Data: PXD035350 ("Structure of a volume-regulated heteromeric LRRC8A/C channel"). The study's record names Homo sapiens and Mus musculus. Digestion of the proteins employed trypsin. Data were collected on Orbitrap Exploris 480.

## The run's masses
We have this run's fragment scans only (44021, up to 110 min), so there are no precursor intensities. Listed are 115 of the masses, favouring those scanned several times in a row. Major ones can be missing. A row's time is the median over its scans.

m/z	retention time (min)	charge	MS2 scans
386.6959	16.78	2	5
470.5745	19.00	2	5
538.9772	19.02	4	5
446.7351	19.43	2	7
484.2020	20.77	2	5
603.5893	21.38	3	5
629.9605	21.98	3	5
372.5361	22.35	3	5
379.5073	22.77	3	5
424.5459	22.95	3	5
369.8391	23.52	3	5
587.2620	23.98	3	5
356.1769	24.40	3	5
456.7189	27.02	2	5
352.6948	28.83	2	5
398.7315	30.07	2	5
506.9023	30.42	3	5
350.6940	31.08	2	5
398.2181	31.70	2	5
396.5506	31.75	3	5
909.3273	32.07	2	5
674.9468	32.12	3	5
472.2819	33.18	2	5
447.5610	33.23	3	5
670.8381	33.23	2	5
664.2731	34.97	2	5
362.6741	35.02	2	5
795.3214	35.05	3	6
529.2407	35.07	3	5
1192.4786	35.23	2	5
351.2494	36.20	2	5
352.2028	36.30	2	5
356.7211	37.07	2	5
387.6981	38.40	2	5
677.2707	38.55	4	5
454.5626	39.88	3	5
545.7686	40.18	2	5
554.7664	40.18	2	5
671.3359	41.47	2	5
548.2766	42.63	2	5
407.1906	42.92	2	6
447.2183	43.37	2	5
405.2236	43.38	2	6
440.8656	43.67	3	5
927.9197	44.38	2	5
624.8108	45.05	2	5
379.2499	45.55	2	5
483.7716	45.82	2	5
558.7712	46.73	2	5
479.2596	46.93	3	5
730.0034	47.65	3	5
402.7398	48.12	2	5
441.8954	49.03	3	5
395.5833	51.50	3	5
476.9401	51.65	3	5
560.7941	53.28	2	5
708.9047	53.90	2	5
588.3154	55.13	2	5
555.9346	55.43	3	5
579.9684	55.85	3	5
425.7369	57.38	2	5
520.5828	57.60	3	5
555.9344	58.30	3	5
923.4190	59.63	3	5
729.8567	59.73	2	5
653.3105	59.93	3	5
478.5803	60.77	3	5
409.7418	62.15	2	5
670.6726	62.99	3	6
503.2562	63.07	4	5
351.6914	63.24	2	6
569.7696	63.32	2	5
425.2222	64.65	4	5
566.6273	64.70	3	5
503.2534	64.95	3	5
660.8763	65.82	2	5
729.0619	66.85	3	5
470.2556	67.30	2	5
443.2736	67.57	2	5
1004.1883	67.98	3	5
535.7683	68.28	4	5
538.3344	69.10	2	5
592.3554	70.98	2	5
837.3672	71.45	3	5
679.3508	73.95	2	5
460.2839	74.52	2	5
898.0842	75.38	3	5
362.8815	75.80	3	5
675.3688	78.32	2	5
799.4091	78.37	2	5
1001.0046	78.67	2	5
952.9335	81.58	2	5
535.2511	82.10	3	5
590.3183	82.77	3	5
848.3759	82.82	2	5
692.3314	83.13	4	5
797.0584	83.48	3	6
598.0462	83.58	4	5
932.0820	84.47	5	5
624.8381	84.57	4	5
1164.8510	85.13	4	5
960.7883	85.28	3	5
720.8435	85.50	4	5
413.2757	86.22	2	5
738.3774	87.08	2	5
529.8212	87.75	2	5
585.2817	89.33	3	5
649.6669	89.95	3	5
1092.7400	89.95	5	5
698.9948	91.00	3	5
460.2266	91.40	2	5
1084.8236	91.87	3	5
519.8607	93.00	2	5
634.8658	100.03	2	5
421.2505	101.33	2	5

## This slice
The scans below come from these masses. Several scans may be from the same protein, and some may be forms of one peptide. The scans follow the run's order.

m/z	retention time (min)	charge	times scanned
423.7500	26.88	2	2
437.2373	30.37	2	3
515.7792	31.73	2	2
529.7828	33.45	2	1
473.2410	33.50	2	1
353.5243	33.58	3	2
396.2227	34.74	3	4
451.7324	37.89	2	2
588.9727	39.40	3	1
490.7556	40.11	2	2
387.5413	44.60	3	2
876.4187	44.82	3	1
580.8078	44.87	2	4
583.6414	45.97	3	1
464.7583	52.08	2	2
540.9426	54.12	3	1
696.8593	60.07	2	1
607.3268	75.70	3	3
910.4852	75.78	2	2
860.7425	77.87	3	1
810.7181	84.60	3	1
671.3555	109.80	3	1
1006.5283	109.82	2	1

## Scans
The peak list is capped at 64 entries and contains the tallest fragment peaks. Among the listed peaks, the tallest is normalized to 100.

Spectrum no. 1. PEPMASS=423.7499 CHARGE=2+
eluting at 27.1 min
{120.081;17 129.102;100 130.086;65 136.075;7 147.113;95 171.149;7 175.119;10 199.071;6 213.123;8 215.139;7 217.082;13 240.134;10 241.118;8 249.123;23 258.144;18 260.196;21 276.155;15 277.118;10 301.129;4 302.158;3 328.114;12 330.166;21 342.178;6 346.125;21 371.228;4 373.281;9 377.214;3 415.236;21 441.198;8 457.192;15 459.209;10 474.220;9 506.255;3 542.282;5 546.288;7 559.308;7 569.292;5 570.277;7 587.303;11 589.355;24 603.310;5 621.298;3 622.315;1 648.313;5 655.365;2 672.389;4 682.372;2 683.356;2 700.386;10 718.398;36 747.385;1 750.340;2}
Peptide candidates:
1. KESELLK | almost certain
Protein: E3 ubiquitin-protein ligase BRE1B (RNF40, O75150) (or a close relative)
Peak identities:
ion	m/z
y1-H2O	129.10
y1-NH3	130.09
y1	147.11
ES-H2O internal	199.07
ES internal	217.08
b2-H2O	240.13
b2-NH3	241.12
b2	258.14
y2	260.20
ESE-H2O internal	328.11
SEL internal	330.17
ESE internal	346.13
y3	373.28
precursor-NH3^2	415.24
b4-NH3	457.19
ESEL internal	459.21
b4	474.22
a5	559.31
b5-H2O	569.29
b5-NH3	570.28
b5	587.30
y5	589.36
a6	672.39
b6-H2O	682.37
b6-NH3	683.36
b6	700.39
y6	718.40

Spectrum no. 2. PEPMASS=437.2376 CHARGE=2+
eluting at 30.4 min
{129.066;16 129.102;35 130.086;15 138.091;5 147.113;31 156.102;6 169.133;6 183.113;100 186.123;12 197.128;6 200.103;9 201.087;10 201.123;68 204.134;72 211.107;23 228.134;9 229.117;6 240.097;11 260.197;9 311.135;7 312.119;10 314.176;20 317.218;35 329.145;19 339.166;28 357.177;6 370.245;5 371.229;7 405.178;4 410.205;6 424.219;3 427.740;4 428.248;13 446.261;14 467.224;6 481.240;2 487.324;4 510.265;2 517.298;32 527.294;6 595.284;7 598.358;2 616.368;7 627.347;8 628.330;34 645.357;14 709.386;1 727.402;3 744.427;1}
Peptide candidates:
1. EVQAEIGK | almost certain
Protein: E3 ubiquitin-protein ligase BRE1B (RNF40, O75150)
Peak identities:
ion	m/z
y1-H2O	129.10
y1-NH3	130.09
y1	147.11
y2-H2O	186.12
QA internal	200.10
AE internal	201.09
a2	201.12
y2	204.13
b2-H2O	211.11
VQ internal	228.13
b2	229.12
QAE-H2O internal	311.14
y6-H2O^2	314.18
y3	317.22
QAE internal	329.15
b3-H2O	339.17
b3	357.18
b4-H2O	410.21
y4-H2O	428.25
y4	446.26
y5	517.30
y6-H2O	627.35
y6-NH3	628.33
y6	645.36
y7-NH3	727.40
y7	744.43

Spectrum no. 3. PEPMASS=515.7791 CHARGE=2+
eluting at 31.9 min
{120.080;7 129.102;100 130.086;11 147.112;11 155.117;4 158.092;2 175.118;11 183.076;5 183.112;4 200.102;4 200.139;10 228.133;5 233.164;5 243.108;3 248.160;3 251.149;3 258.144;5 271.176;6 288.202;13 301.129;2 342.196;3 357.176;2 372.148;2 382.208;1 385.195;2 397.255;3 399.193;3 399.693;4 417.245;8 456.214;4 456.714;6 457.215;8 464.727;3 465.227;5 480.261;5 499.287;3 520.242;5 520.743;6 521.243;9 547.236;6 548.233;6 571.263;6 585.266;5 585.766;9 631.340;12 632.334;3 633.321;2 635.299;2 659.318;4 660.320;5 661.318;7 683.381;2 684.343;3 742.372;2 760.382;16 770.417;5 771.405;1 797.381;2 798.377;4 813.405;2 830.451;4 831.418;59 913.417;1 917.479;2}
Peptide candidates:
1. AKAEVDELR | almost certain
Protein: E3 ubiquitin-protein ligase BRE1B (RNF40, O75150)
Peak identities:
ion	m/z
y1-NH3	158.09
y1	175.12
b2-NH3	183.11
b2	200.14
b3	271.18
y2	288.20
b4-H2O	382.21
y3	417.25
y8^2	480.26
b5	499.29
y5	631.34
y6-H2O	742.37
y6	760.38
y7-H2O	813.41
y7	831.42

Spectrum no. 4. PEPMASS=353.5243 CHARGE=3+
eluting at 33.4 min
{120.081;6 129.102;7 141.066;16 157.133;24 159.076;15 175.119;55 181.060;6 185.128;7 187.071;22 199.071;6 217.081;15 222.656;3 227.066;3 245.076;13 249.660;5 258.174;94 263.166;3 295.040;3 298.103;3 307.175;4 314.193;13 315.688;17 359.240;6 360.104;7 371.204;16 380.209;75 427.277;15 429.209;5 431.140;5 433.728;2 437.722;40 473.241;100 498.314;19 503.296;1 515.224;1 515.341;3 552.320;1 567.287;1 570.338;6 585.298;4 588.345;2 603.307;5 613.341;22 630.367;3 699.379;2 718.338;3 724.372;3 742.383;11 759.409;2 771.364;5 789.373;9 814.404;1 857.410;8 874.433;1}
Peptide candidates:
1. IADEDALRR | almost certain
Protein: E3 ubiquitin-protein ligase BRE1B (RNF40, O75150)
Peak identities:
ion	m/z
a2	157.13
AD-CO internal	159.08
y1	175.12
b2	185.13
AD internal	187.07
DE-CO internal	217.08
y3^2	222.66
DE-H2O internal	227.07
DE internal	245.08
y4-NH3^2	249.66
y4^2	258.17
y5-NH3^2	307.18
y2-NH3	314.19
y5^2	315.69
DED internal	360.10
y6-H2O^2	371.20
y6^2	380.21
y3-NH3	427.28
y7-NH3^2	429.21
ADED internal	431.14
y7^2	437.72
y8^2	473.24
y4-NH3	498.31
y4	515.34
y5-NH3	613.34
y5	630.37
y6-NH3	742.38
y6	759.41
y7-NH3	857.41
y7	874.43

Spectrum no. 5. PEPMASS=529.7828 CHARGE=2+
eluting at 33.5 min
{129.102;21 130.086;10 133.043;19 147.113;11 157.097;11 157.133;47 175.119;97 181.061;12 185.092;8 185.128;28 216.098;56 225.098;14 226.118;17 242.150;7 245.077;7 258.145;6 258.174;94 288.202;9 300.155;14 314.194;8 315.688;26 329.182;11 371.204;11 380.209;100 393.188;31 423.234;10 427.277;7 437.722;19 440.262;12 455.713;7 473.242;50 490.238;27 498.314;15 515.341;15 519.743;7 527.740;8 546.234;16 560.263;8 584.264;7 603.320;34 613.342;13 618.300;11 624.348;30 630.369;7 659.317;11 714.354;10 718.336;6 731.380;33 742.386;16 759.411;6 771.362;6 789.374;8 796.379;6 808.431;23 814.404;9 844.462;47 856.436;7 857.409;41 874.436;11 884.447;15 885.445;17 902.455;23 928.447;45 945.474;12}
The same neutral mass as scan 4, at another charge and at about the same time. Recurring here: scan 4's y4^2, y5, y5^2, y6, y6^2, y7, y7^2 and y8^2.
Peptide candidates:
1. IADEDALRR | almost certain
Protein: E3 ubiquitin-protein ligase BRE1B (RNF40, O75150)
Peak identities:
ion	m/z
a2	157.13
y1	175.12
b2	185.13
DE internal	245.08
y4^2	258.17
b3	300.16
y2-NH3	314.19
y5^2	315.69
y6-H2O^2	371.20
y6^2	380.21
y3-NH3	427.28
y7^2	437.72
y8^2	473.24
y4-NH3	498.31
y4	515.34
y5-NH3	613.34
y5	630.37
y6-NH3	742.39
y6	759.41
y7-NH3	857.41
y7	874.44
b8	884.45
y8-NH3	928.45
y8	945.47
Likely co-fragmented peptide: HSPAPQC(+57.02)PSPSPPAR, 3+, precursor 529.26. Ions: b2 225.10, b4 393.19, y4 440.26, b5 490.24, b6 618.30, y6 624.35, y8 808.43

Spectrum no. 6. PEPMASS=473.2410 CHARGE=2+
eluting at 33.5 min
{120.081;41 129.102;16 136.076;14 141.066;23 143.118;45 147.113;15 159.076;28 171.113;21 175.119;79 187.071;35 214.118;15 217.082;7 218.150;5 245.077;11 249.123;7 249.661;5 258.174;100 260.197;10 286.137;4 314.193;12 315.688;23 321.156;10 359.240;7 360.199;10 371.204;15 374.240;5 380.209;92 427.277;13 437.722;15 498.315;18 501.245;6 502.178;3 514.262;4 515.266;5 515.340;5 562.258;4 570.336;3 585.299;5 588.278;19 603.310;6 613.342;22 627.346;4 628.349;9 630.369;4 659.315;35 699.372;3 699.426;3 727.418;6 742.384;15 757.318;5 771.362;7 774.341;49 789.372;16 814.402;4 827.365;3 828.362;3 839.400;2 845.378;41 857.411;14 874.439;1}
Relative to scan 5, the neutral mass is about 113.08 Da lighter. Shared peaks include that scan's y1, y4, y4^2, y5, y5^2, y6^2, y7 and y7^2. Shifted by that mass: that scan's b3 to 187.07 (b2 here), b8 to 771.36 (b7 here).
Peptide candidates:
1. ADEDALRR | almost certain
Protein: E3 ubiquitin-protein ligase BRE1B (RNF40, O75150)
Peak identities:
ion	m/z
a2	159.08
y1	175.12
b2	187.07
DE-CO internal	217.08
DE internal	245.08
y4-NH3^2	249.66
y4^2	258.17
y2-NH3	314.19
y5^2	315.69
y6-H2O^2	371.20
y6^2	380.21
y3-NH3	427.28
y7^2	437.72
y4-NH3	498.32
b5	502.18
y4	515.34
y5-NH3	613.34
y5	630.37
y6-NH3	742.38
b7	771.36
y7-NH3	857.41
y7	874.44

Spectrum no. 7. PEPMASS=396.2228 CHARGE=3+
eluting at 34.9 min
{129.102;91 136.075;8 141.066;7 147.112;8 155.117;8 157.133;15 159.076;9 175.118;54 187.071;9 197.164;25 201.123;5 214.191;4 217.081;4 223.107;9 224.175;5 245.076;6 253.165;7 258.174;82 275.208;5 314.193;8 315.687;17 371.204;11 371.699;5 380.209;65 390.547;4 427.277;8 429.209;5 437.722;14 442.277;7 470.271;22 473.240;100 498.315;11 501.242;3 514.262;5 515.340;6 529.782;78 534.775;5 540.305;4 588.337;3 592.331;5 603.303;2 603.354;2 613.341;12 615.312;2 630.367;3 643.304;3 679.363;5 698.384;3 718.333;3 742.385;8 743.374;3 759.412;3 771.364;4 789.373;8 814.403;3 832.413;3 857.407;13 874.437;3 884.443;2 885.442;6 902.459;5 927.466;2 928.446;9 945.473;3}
Against scan 4, this peptide measures about 128.10 Da heavier. Shared peaks include that scan's y4^2, y5, y5^2, y6, y6^2, y7, y7^2 and y8^2.
Peptide candidates:
1. KIADEDALRR | almost certain
Protein: E3 ubiquitin-protein ligase BRE1B (RNF40, O75150)
Peak identities:
ion	m/z
AD-CO internal	159.08
y1	175.12
AD internal	187.07
a2	214.19
DE-CO internal	217.08
b2-H2O	224.18
DE internal	245.08
y4^2	258.17
y2-NH3	314.19
y5^2	315.69
y6-H2O^2	371.20
y6-NH3^2	371.70
y6^2	380.21
precursor-NH3^3	390.55
y3-NH3	427.28
y7-NH3^2	429.21
y7^2	437.72
y8^2	473.24
y4-NH3	498.32
y4	515.34
y9^2	529.78
y5-NH3	613.34
y5	630.37
y6-NH3	742.39
y6	759.41
y7-NH3	857.41
y7	874.44
y8-H2O	927.47
y8-NH3	928.45
y8	945.47

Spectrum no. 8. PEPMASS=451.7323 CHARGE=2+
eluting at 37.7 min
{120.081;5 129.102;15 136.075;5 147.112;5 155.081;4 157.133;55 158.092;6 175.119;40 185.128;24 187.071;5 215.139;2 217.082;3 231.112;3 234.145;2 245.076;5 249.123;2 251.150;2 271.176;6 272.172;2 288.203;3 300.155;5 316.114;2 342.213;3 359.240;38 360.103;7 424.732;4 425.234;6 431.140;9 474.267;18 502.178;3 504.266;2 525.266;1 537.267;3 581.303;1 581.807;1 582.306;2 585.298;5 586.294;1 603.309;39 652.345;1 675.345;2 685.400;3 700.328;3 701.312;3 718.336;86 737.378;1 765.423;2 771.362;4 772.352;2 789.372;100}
Compared with scan 5, the neutral mass is about 156.10 Da lighter. Recurring here: scan 5's b2, b3 and y1. Moved by the same mass: that scan's y4 to 359.24 (y3 here), y5 to 474.27 (y4 here), y6 to 603.31 (y5 here), y7 to 718.34 (y6 here), y8 to 789.37 (y7 here).
Peptide candidates:
1. IADEDALR | almost certain
Protein: E3 ubiquitin-protein ligase BRE1B (RNF40, O75150)
Peak identities:
ion	m/z
a2	157.13
y1-NH3	158.09
y1	175.12
b2	185.13
AD internal	187.07
DE-CO internal	217.08
DE internal	245.08
y2-NH3	271.18
y2	288.20
b3	300.16
ADE internal	316.11
y3-NH3	342.21
y3	359.24
DED internal	360.10
ADED internal	431.14
y4	474.27
y5-H2O	585.30
y5	603.31
y6-H2O	700.33
y6-NH3	701.31
y6	718.34
y7-H2O	771.36
y7-NH3	772.35
y7	789.37

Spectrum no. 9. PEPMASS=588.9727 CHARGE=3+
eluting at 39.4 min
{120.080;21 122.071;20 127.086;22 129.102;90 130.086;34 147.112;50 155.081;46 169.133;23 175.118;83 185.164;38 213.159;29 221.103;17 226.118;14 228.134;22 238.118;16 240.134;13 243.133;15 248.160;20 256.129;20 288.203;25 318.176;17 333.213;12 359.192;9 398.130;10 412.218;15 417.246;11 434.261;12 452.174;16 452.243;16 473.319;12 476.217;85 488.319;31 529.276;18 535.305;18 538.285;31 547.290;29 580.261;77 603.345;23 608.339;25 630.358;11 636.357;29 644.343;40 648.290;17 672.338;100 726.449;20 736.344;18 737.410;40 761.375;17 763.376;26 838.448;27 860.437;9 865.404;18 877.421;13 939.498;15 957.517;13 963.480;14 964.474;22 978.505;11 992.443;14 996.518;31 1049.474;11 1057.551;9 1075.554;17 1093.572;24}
Peptide candidates:
1. KEM(+15.99)APVPGTTTTTTSVK | almost certain
Protein: E3 ubiquitin-protein ligase BRE1B (RNF40, O75150)
Peak identities:
ion	m/z
y1-H2O	129.10
y1-NH3	130.09
y1	147.11
PGT-H2O internal	238.12
b2-H2O	240.13
PGT internal	256.13
y3	333.21
b4-CH4SO	412.22
y4	434.26
b4	476.22
y5	535.31
y11-H2O^2	538.29
y11^2	547.29
b6-CH4SO	608.34
y6	636.36
a6	644.34
b6	672.34
y7	737.41
y8	838.45
y9	939.50
y10-H2O	978.51
y10	996.52
y11-H2O	1075.55
y11	1093.57
Likely co-fragmented peptide: QGDNC(+57.02)DSIIR, 2+, precursor 589.27. Ions: y1 175.12, y2 288.20, y4 488.32, y5 603.35, y6 763.38, y7 877.42, y8 992.44

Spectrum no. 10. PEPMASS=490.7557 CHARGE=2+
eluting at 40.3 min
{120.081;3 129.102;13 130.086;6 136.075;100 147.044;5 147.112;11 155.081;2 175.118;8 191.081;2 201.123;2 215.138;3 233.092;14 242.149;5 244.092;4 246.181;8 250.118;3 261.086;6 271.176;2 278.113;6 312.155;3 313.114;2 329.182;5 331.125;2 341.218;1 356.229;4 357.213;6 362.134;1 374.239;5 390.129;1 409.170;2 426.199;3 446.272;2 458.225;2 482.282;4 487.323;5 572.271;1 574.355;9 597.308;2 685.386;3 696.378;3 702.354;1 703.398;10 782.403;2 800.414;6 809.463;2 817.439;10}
Peptide candidates:
1. YNESLQVK | almost certain
Protein: E3 ubiquitin-protein ligase BRE1B (RNF40, O75150)
Peak identities:
ion	m/z
y1-H2O	129.10
y1-NH3	130.09
immonium Y	136.08
y1	147.11
SL internal	201.12
LQ internal	242.15
NE internal	244.09
y2	246.18
a2	250.12
b2-NH3	261.09
b2	278.11
NES-H2O internal	313.11
SLQ internal	329.18
NES internal	331.13
LQV internal	341.22
y3-H2O	356.23
y3-NH3	357.21
y3	374.24
b3-NH3	390.13
ESLQ internal	458.23
y4	487.32
y5	574.36
y6-H2O	685.39
y6	703.40
y7-NH3	800.41
y7	817.44

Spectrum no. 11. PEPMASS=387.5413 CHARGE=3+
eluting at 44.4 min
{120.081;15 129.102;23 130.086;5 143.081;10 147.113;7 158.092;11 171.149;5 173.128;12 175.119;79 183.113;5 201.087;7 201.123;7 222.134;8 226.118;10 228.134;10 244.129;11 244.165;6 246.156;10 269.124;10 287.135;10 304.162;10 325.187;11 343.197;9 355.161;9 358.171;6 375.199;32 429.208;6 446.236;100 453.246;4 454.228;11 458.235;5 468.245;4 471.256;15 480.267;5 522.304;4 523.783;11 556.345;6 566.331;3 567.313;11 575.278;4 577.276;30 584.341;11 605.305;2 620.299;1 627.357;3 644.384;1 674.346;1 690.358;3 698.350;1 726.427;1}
Peptide candidates:
1. DKVQLMAAER | almost certain
Protein: E3 ubiquitin-protein ligase BRE1B (RNF40, O75150)
Peak identities:
ion	m/z
AA internal	143.08
y1-NH3	158.09
y1	175.12
AE internal	201.09
b2-H2O	226.12
VQ internal	228.13
b2	244.13
y2-NH3	287.14
y2	304.16
b3-H2O	325.19
b3	343.20
y3-NH3	358.17
y3	375.20
y4-NH3	429.21
y4	446.24
b4-H2O	453.25
b4-NH3	454.23
b4	471.26
a5	556.35
b5-H2O	566.33
b5-NH3	567.31
y5	577.28
b5	584.34
y6	690.36
b6-NH3	698.35

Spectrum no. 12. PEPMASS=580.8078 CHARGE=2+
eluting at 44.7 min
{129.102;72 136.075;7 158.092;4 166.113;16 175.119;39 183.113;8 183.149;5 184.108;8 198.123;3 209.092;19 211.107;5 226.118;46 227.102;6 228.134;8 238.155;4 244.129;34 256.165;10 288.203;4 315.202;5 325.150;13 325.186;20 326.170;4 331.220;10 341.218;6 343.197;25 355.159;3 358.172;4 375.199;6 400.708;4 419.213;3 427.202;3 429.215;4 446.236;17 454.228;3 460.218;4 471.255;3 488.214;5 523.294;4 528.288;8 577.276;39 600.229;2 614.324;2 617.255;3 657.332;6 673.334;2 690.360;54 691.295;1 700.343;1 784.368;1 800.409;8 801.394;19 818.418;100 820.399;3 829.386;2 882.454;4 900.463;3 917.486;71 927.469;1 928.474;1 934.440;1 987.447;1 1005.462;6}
Same neutral mass as scan 11, at another charge and at about the same time. Shared peaks include scan 11's b2, b3, b4, y1, y3, y4, y5 and y6.
Peptide candidates:
1. DKVQLMAAER | almost certain
Protein: E3 ubiquitin-protein ligase BRE1B (RNF40, O75150)
Peak identities:
ion	m/z
y1-NH3	158.09
y1	175.12
b2-H2O	226.12
b2-NH3	227.10
VQ internal	228.13
b2	244.13
a3	315.20
b3-H2O	325.19
b3-NH3	326.17
VQL internal	341.22
b3	343.20
y3-NH3	358.17
y3	375.20
y7-H2O^2	400.71
y4	446.24
b4-NH3	454.23
b4	471.26
y9^2	523.29
y5	577.28
y6-NH3	673.33
y6	690.36
y7-H2O	800.41
y7-NH3	801.39
y7	818.42
y8-NH3	900.46
y8	917.49

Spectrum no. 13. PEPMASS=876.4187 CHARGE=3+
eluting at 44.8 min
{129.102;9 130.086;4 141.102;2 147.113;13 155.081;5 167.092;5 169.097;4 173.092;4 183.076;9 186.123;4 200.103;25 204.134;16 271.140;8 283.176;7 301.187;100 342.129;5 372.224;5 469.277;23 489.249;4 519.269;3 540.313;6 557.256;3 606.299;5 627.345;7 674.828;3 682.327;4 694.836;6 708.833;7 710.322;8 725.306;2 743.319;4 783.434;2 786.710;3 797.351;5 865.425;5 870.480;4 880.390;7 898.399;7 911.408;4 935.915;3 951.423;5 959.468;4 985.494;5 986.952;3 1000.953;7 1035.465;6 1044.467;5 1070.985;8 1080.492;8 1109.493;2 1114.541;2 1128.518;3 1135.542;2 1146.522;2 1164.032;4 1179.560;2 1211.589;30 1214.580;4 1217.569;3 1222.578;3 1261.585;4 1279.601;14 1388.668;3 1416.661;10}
Peptide candidates:
1. AQASGSAHSTPNLGHPEDSGVSAPAPGK | almost certain
Protein: E3 ubiquitin-protein ligase BRE1B (RNF40, O75150)
Peak identities:
ion	m/z
y1-H2O	129.10
y1-NH3	130.09
AP-CO internal	141.10
y1	147.11
PG internal	155.08
AP internal	169.10
b2-NH3	183.08
y2-H2O	186.12
b2	200.10
y2	204.13
b3	271.14
y3-H2O	283.18
y3	301.19
PED internal	342.13
y4	372.22
y5	469.28
PNLGH internal	519.27
y6	540.31
y13^2	606.30
y7	627.35
y14^2	674.83
a8	682.33
b15^2	708.83
b8	710.32
y9	783.43
b9	797.35
y18^2	865.43
b10-H2O	880.39
b10	898.40
b20^2	951.42
y20^2	959.47
y11	985.49
b21^2	1000.95
b22-H2O^2	1035.47
b22^2	1044.47
b23-H2O^2	1070.99
b12	1109.49
y12	1114.54
b24^2	1128.52
y24^2	1135.54
b25^2	1164.03
y13	1211.59
y26^2	1214.58
b13	1222.58
b14-H2O	1261.59
b14	1279.60
a15	1388.67
b15	1416.66

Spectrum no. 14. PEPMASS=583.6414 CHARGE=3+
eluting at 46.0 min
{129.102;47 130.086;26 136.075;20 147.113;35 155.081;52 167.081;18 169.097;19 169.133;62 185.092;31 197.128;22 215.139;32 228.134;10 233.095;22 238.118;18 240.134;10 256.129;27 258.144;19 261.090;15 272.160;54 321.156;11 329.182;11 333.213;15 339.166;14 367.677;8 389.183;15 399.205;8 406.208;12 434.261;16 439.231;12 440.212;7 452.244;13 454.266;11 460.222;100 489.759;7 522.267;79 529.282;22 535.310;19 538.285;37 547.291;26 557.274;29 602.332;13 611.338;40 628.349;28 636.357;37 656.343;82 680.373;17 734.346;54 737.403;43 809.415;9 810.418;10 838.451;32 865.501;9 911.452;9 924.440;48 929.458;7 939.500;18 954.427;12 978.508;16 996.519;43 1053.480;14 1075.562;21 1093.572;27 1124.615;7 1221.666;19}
Against scan 9, this peptide measures about 15.99 Da lighter. Shared peaks include scan 9's y5, y6, y7, y8, y9, y10, y11 and y11^2. Shifted by that mass: that scan's b4 to 460.22, b6 to 656.34.
Peptide candidates:
1. KEMAPVPGTTTTTTSVK | almost certain
Protein: E3 ubiquitin-protein ligase BRE1B (RNF40, O75150)
Peak identities:
ion	m/z
y1-H2O	129.10
y1-NH3	130.09
y1	147.11
PG internal	155.08
AP internal	169.10
PV-CO internal	169.13
PV internal	197.13
EM-CO internal	233.10
PGT-H2O internal	238.12
b2-H2O	240.13
PGT internal	256.13
b2	258.14
EM internal	261.09
y3	333.21
b3	389.18
MAPV internal	399.21
y4	434.26
b4	460.22
y10-H2O^2	489.76
a5	529.28
y5	535.31
y11-H2O^2	538.29
y11^2	547.29
b5	557.27
a6	628.35
y6	636.36
b6	656.34
y7	737.40
b8	810.42
y8	838.45
y9	939.50
y10-H2O	978.51
y10	996.52
y11-H2O	1075.56
y11	1093.57

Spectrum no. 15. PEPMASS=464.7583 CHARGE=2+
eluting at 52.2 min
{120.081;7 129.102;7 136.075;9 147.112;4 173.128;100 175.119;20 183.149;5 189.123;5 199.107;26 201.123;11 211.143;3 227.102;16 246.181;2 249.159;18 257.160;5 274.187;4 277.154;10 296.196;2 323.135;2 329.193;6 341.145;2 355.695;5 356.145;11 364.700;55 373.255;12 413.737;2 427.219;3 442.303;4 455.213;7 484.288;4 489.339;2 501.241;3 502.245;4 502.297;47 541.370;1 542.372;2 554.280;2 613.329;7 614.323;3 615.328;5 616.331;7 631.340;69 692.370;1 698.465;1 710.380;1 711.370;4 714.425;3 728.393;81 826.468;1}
Peptide candidates:
1. SLPEEVVR | almost certain
Protein: E3 ubiquitin-protein ligase BRE1B (RNF40, O75150)
Peak identities:
ion	m/z
a2	173.13
y1	175.12
LP-CO internal	183.15
PE-CO internal	199.11
b2	201.12
LP internal	211.14
PE internal	227.10
y2-NH3	257.16
y2	274.19
y6-H2O^2	355.70
PEE internal	356.15
y6^2	364.70
y3	373.26
b4	427.22
PEEV internal	455.21
y4-H2O	484.29
y4	502.30
PEEVV internal	554.28
y5-H2O	613.33
y5	631.34
y6-H2O	710.38
y6-NH3	711.37
y6	728.39

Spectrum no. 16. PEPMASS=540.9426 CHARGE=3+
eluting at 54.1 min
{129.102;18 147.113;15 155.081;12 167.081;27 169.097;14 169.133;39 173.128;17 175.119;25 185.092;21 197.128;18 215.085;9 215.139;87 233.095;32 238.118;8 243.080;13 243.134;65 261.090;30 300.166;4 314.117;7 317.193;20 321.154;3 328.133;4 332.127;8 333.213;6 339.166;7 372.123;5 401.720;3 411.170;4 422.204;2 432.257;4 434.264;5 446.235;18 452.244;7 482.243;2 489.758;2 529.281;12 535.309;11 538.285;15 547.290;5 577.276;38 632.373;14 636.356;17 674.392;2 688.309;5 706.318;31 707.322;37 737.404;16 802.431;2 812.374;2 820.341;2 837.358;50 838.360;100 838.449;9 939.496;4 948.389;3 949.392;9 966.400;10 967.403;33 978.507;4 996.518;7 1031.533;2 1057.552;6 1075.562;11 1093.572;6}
Compared with scan 14, the neutral mass is about 128.10 Da lighter. Recurring here: that scan's y5, y6, y7, y8, y9, y10, y11 and y11^2. Moved by the same mass: scan 14's b3 to 261.09 (b2 here), b4 to 332.13 (b3 here).
Peptide candidates:
1. EMAPVPGTTTTTTSVK | almost certain
Protein: E3 ubiquitin-protein ligase BRE1B (RNF40, O75150)
Peak identities:
ion	m/z
y1-H2O	129.10
y1	147.11
a2	233.10
b2-H2O	243.08
b2	261.09
b3-H2O	314.12
b3	332.13
y3	333.21
b4-H2O	411.17
y4	434.26
y10-H2O^2	489.76
y5	535.31
y11-H2O^2	538.29
y11^2	547.29
y6	636.36
y7	737.40
y8	838.45
y9	939.50
y10-H2O	978.51
y10	996.52
y11-H2O	1075.56
y11	1093.57
Likely co-fragmented peptide: LEMEMEAAR, 2+, precursor 540.25. Ions: y1 175.12, b2 243.13, y3 317.19, y4 446.24, y5 577.28, y6 706.32, y7 837.36, y8 966.40

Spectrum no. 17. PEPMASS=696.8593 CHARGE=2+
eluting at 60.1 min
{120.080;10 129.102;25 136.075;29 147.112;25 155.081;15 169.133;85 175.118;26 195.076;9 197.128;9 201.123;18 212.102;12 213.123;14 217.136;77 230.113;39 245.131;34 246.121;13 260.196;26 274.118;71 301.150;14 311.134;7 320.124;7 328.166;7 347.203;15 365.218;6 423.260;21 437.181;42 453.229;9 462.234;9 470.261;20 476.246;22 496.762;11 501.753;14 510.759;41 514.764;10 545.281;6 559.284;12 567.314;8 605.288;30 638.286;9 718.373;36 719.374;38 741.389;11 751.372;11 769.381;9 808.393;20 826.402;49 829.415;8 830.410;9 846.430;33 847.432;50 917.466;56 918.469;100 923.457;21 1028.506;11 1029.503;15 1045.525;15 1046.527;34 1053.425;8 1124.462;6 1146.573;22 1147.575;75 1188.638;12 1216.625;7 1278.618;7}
Peptide candidates:
1. EREGPSLGPPPVAS | highly likely
Protein: E3 ubiquitin-protein ligase BRE1B (RNF40, O75150)
Peak identities:
ion	m/z
b9-H2O^2	453.23
b9^2	462.23
y5	470.26
b10-H2O^2	501.75
b10^2	510.76
b11^2	559.28
y6	567.31
b6-H2O	638.29
a7	741.39
b7-H2O	751.37
b7	769.38
b8-H2O	808.39
b8	826.40
b9	923.46
a12	1188.64
b12	1216.63

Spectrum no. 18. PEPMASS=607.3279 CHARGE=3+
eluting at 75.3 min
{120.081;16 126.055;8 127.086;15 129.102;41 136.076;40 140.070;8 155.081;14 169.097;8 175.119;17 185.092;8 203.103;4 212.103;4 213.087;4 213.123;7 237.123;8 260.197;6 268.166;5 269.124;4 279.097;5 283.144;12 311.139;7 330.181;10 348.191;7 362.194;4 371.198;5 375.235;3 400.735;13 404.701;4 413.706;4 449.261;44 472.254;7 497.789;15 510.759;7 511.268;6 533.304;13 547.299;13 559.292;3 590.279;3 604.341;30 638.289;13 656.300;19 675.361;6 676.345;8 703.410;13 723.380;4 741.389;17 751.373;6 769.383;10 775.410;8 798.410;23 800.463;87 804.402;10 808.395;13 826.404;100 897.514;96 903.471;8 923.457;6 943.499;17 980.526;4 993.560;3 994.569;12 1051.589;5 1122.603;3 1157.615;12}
Relative to scan 17, this peptide measures about 427.26 Da heavier. The peaks in common include scan 17's b7, b8, b9 and b10^2. Shifted by that mass: that scan's y5 to 897.51 (y9 here), y6 to 994.57 (y10 here).
Peptide candidates:
1. EREGPSLGPPPVASALSR | almost certain
Protein: E3 ubiquitin-protein ligase BRE1B (RNF40, O75150)
Peak identities:
ion	m/z
GP-CO internal	127.09
GP internal	155.08
y1	175.12
PS internal	185.09
LGP internal	268.17
b2-NH3	269.12
y3	375.24
y8^2	400.74
b8-H2O^2	404.70
b8^2	413.71
y9^2	449.26
y10^2	497.79
b10^2	510.76
y5	533.30
y6	604.34
b6-H2O	638.29
b6	656.30
y7	703.41
b15^2	723.38
a7	741.39
b7-H2O	751.37
b7	769.38
a8	798.41
y8	800.46
b8-H2O	808.40
b8	826.40
y9	897.51
b9	923.46
y10	994.57
y11	1051.59

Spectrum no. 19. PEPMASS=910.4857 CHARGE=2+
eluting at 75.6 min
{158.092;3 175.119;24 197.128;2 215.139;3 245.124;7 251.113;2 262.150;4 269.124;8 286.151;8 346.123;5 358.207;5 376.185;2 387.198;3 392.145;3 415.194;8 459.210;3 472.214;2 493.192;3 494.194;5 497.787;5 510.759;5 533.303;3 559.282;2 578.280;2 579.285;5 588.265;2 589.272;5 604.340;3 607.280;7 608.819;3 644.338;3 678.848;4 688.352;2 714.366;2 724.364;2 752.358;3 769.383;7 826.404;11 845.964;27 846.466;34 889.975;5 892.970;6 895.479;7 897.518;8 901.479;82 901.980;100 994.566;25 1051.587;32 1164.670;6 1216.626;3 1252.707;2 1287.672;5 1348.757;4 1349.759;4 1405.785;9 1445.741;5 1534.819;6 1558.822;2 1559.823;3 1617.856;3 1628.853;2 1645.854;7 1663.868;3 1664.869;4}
The same neutral mass as scan 18, at another charge and at about the same time. The peaks in common include that scan's b10^2, y1, y5, y6, y9, y10, y10^2 and y11.
Peptide candidates:
1. EREGPSLGPPPVASALSR | almost certain
Protein: E3 ubiquitin-protein ligase BRE1B (RNF40, O75150)
Peak identities:
ion	m/z
y1-NH3	158.09
y1	175.12
PV internal	197.13
y2-NH3	245.12
y2	262.15
b2-NH3	269.12
b2	286.15
y3-NH3	358.21
a3	387.20
b3	415.19
b4	472.21
y10^2	497.79
b10^2	510.76
y5	533.30
b11^2	559.28
y6	604.34
b12^2	608.82
b13^2	644.34
b14-H2O^2	678.85
b15-H2O^2	714.37
b7-NH3	752.36
b7	769.38
b8	826.40
y17^2	845.96
y17^2 M+1	846.47
y9	897.52
precursor-H2O^2	901.48
precursor-NH3^2	901.98
y10	994.57
y11	1051.59
y12	1164.67
b12	1216.63
b13	1287.67
y14	1348.76
y14 M+1	1349.76
y15	1405.79
b15	1445.74
y16	1534.82
b16	1558.82
b16 M+1	1559.82
a17	1617.86
b17	1645.85

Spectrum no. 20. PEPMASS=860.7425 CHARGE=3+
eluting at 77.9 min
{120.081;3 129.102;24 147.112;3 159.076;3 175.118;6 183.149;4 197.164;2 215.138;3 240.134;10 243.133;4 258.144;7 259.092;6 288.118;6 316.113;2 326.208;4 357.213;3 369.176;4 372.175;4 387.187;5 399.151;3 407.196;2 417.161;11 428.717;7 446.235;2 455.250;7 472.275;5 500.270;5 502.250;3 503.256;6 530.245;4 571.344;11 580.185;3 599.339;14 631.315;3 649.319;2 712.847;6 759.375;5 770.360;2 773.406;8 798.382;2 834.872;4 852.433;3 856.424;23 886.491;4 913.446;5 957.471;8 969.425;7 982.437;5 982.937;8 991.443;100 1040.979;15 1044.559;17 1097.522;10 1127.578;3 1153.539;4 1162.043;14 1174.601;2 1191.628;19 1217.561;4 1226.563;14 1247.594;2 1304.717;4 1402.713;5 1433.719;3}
Peptide candidates:
1. KEELVPSEEDFQGITPGAQGPSSR with a sodium ion in place of a proton (+21.982 Da) (unlocalised) | highly likely
Protein: E3 ubiquitin-protein ligase BRE1B (RNF40, O75150)
Peak identities:
ion	m/z
immonium F	120.08
y1	175.12
IT internal	215.14
b2-H2O	240.13
EL internal	243.13
b2	258.14
EE internal	259.09
b3-H2O	369.18
EEL internal	372.18
b3	387.19
y9^2	428.72
y4	446.24
a4	472.28
b4	500.27
y5	503.26
a5	571.34
PSEE(+21.98)D internal	580.19
b5	599.34
y6	631.32
y8	759.38
y9	856.42
y10	957.47
y19-H2O^2	982.44
y19-NH3^2	982.94
y19^2	991.44
y20^2	1040.98
y21^2	1097.52
y12	1127.58
y22-NH3^2	1153.54
y22^2	1162.04
y23-H2O^2	1217.56
y23^2	1226.56
y14	1402.71

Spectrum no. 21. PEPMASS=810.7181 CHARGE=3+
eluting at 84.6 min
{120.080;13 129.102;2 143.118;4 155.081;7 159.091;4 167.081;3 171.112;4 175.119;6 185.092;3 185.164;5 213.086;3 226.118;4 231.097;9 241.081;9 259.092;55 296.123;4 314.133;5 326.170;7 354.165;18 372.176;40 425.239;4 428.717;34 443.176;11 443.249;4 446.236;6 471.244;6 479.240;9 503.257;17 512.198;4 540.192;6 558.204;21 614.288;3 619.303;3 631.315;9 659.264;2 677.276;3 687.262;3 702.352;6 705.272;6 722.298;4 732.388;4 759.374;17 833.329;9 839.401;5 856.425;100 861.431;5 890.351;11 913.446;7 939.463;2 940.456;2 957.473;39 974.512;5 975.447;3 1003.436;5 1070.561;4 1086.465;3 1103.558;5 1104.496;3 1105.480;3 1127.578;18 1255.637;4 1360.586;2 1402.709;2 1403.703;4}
Relative to scan 20, the neutral mass is about 150.07 Da lighter. Recurring here: that scan's y5, y6, y8, y9, y9^2, y10, y12 and y14.
Peptide candidates:
1. EELVPSEEDFQGITPGAQGPSSR | almost certain
Protein: E3 ubiquitin-protein ligase BRE1B (RNF40, O75150)
Peak identities:
ion	m/z
immonium F	120.08
GI-CO internal	143.12
PG internal	155.08
PS-H2O internal	167.08
GI internal	171.11
y1	175.12
PS internal	185.09
PGA internal	226.12
a2	231.10
b2-H2O	241.08
b2	259.09
PSE-H2O internal	296.12
PSE internal	314.13
b3-H2O	354.17
b3	372.18
y9^2	428.72
PSEE internal	443.18
a4	443.25
y4	446.24
b4	471.24
y10^2	479.24
y5	503.26
PSEED internal	558.20
y6-NH3	614.29
y6	631.32
y7	702.35
PSEEDF internal	705.27
y8	759.37
y9-NH3	839.40
y9	856.43
y10-H2O	939.46
y10-NH3	940.46
y10	957.47
y11	1070.56
y12	1127.58
y13	1255.64
b12	1360.59
y14	1402.71
y14 M+1	1403.70

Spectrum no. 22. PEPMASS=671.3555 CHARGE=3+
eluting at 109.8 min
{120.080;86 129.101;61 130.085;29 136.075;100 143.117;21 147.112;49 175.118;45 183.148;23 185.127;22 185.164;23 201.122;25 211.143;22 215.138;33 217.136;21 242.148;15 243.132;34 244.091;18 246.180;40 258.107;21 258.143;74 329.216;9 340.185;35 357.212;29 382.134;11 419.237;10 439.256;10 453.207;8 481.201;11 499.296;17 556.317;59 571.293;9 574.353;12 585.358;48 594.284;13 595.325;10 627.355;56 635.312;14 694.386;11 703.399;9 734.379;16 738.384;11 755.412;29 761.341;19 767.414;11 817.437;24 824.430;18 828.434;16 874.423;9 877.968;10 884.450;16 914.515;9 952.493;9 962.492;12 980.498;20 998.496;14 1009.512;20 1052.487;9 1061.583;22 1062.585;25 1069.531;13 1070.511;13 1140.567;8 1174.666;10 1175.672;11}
Compared with scan 10, this peptide measures about 1031.55 Da heavier. Recurring here: that scan's y1, y2, y5, y6 and y7.
Peptide candidates:
1. MLQAQFSLLYNESLQVK | highly likely
Protein: E3 ubiquitin-protein ligase BRE1B (RNF40, O75150)
Peak identities:
ion	m/z
immonium F	120.08
y1-H2O	129.10
y1-NH3	130.09
immonium Y	136.08
y1	147.11
a2	217.14
y2	246.18
y3-NH3	357.21
y5	574.35
y10-NH3^2	595.33
y6	703.40
y7	817.44
y8-H2O	962.49
y8	980.50

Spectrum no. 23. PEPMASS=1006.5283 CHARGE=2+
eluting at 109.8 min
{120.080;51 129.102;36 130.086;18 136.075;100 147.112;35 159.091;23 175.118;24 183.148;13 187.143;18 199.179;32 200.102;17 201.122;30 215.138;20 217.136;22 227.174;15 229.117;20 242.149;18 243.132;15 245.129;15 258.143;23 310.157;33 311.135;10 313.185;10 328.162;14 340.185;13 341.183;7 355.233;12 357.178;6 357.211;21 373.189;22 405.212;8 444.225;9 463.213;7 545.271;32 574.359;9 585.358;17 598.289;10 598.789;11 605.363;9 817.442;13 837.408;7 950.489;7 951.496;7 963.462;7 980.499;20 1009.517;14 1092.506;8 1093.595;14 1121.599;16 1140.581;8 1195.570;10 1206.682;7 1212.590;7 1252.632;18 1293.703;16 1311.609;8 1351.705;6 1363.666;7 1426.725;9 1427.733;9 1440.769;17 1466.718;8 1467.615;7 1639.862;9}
Same neutral mass as scan 22, at another charge and at about the same time. Recurring here: that scan's y1, y5, y7 and y8.
Peptide candidates:
1. MLQAQFSLLYNESLQVK | almost certain
Protein: E3 ubiquitin-protein ligase BRE1B (RNF40, O75150)
Peak identities:
ion	m/z
immonium F	120.08
y1-H2O	129.10
y1-NH3	130.09
immonium Y	136.08
y1	147.11
a2	217.14
b2	245.13
LQA internal	313.19
QAQ internal	328.16
y3-NH3	357.21
b3	373.19
b4	444.23
y5	574.36
y7	817.44
y8-NH3	963.46
y8	980.50
y9	1093.60
y10	1206.68
y11	1293.70
y12	1440.77
y14	1639.86

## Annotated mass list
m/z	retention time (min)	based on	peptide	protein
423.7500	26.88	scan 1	KESELLK	RNF40 (or a close relative)
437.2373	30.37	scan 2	EVQAEIGK	RNF40
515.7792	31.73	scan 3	AKAEVDELR	RNF40
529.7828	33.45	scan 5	IADEDALRR	RNF40
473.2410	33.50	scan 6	ADEDALRR	RNF40
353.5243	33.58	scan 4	IADEDALRR	RNF40
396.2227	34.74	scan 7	KIADEDALRR	RNF40
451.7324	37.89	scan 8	IADEDALR	RNF40
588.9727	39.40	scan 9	KEM(+15.99)APVPGTTTTTTSVK	RNF40
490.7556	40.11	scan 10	YNESLQVK	RNF40
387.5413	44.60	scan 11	DKVQLMAAER	RNF40
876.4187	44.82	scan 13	AQASGSAHSTPNLGHPEDSGVSAPAPGK	RNF40
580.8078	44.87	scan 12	DKVQLMAAER	RNF40
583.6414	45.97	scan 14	KEMAPVPGTTTTTTSVK	RNF40
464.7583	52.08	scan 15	SLPEEVVR	RNF40
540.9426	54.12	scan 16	EMAPVPGTTTTTTSVK	RNF40
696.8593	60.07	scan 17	EREGPSLGPPPVAS	RNF40
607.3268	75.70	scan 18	EREGPSLGPPPVASALSR	RNF40
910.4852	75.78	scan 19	EREGPSLGPPPVASALSR	RNF40
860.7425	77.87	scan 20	KEELVPSEEDFQGITPGAQGPSSR with a sodium ion in place of a proton (+21.982 Da) (unlocalised)	RNF40
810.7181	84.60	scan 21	EELVPSEEDFQGITPGAQGPSSR	RNF40
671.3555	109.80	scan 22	MLQAQFSLLYNESLQVK	RNF40
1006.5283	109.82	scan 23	MLQAQFSLLYNESLQVK	RNF40

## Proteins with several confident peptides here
- Scans 1, 2, 3, 4, 5, 6, 7, 8, 9, 10, 11, 12, 13, 14, 15, 16, 17, 18, 19, 20, 21, 22 and 23: 18 peptides of E3 ubiquitin-protein ligase BRE1B (RNF40, O75150). These scans cover residues 376-383, 390-406, 510-517, 520-547, 562-602, 616-633, 647-653, 685-694, 696-704 and 720-729 of its 1001 residues. 1 of the peptides could also come from a close relative.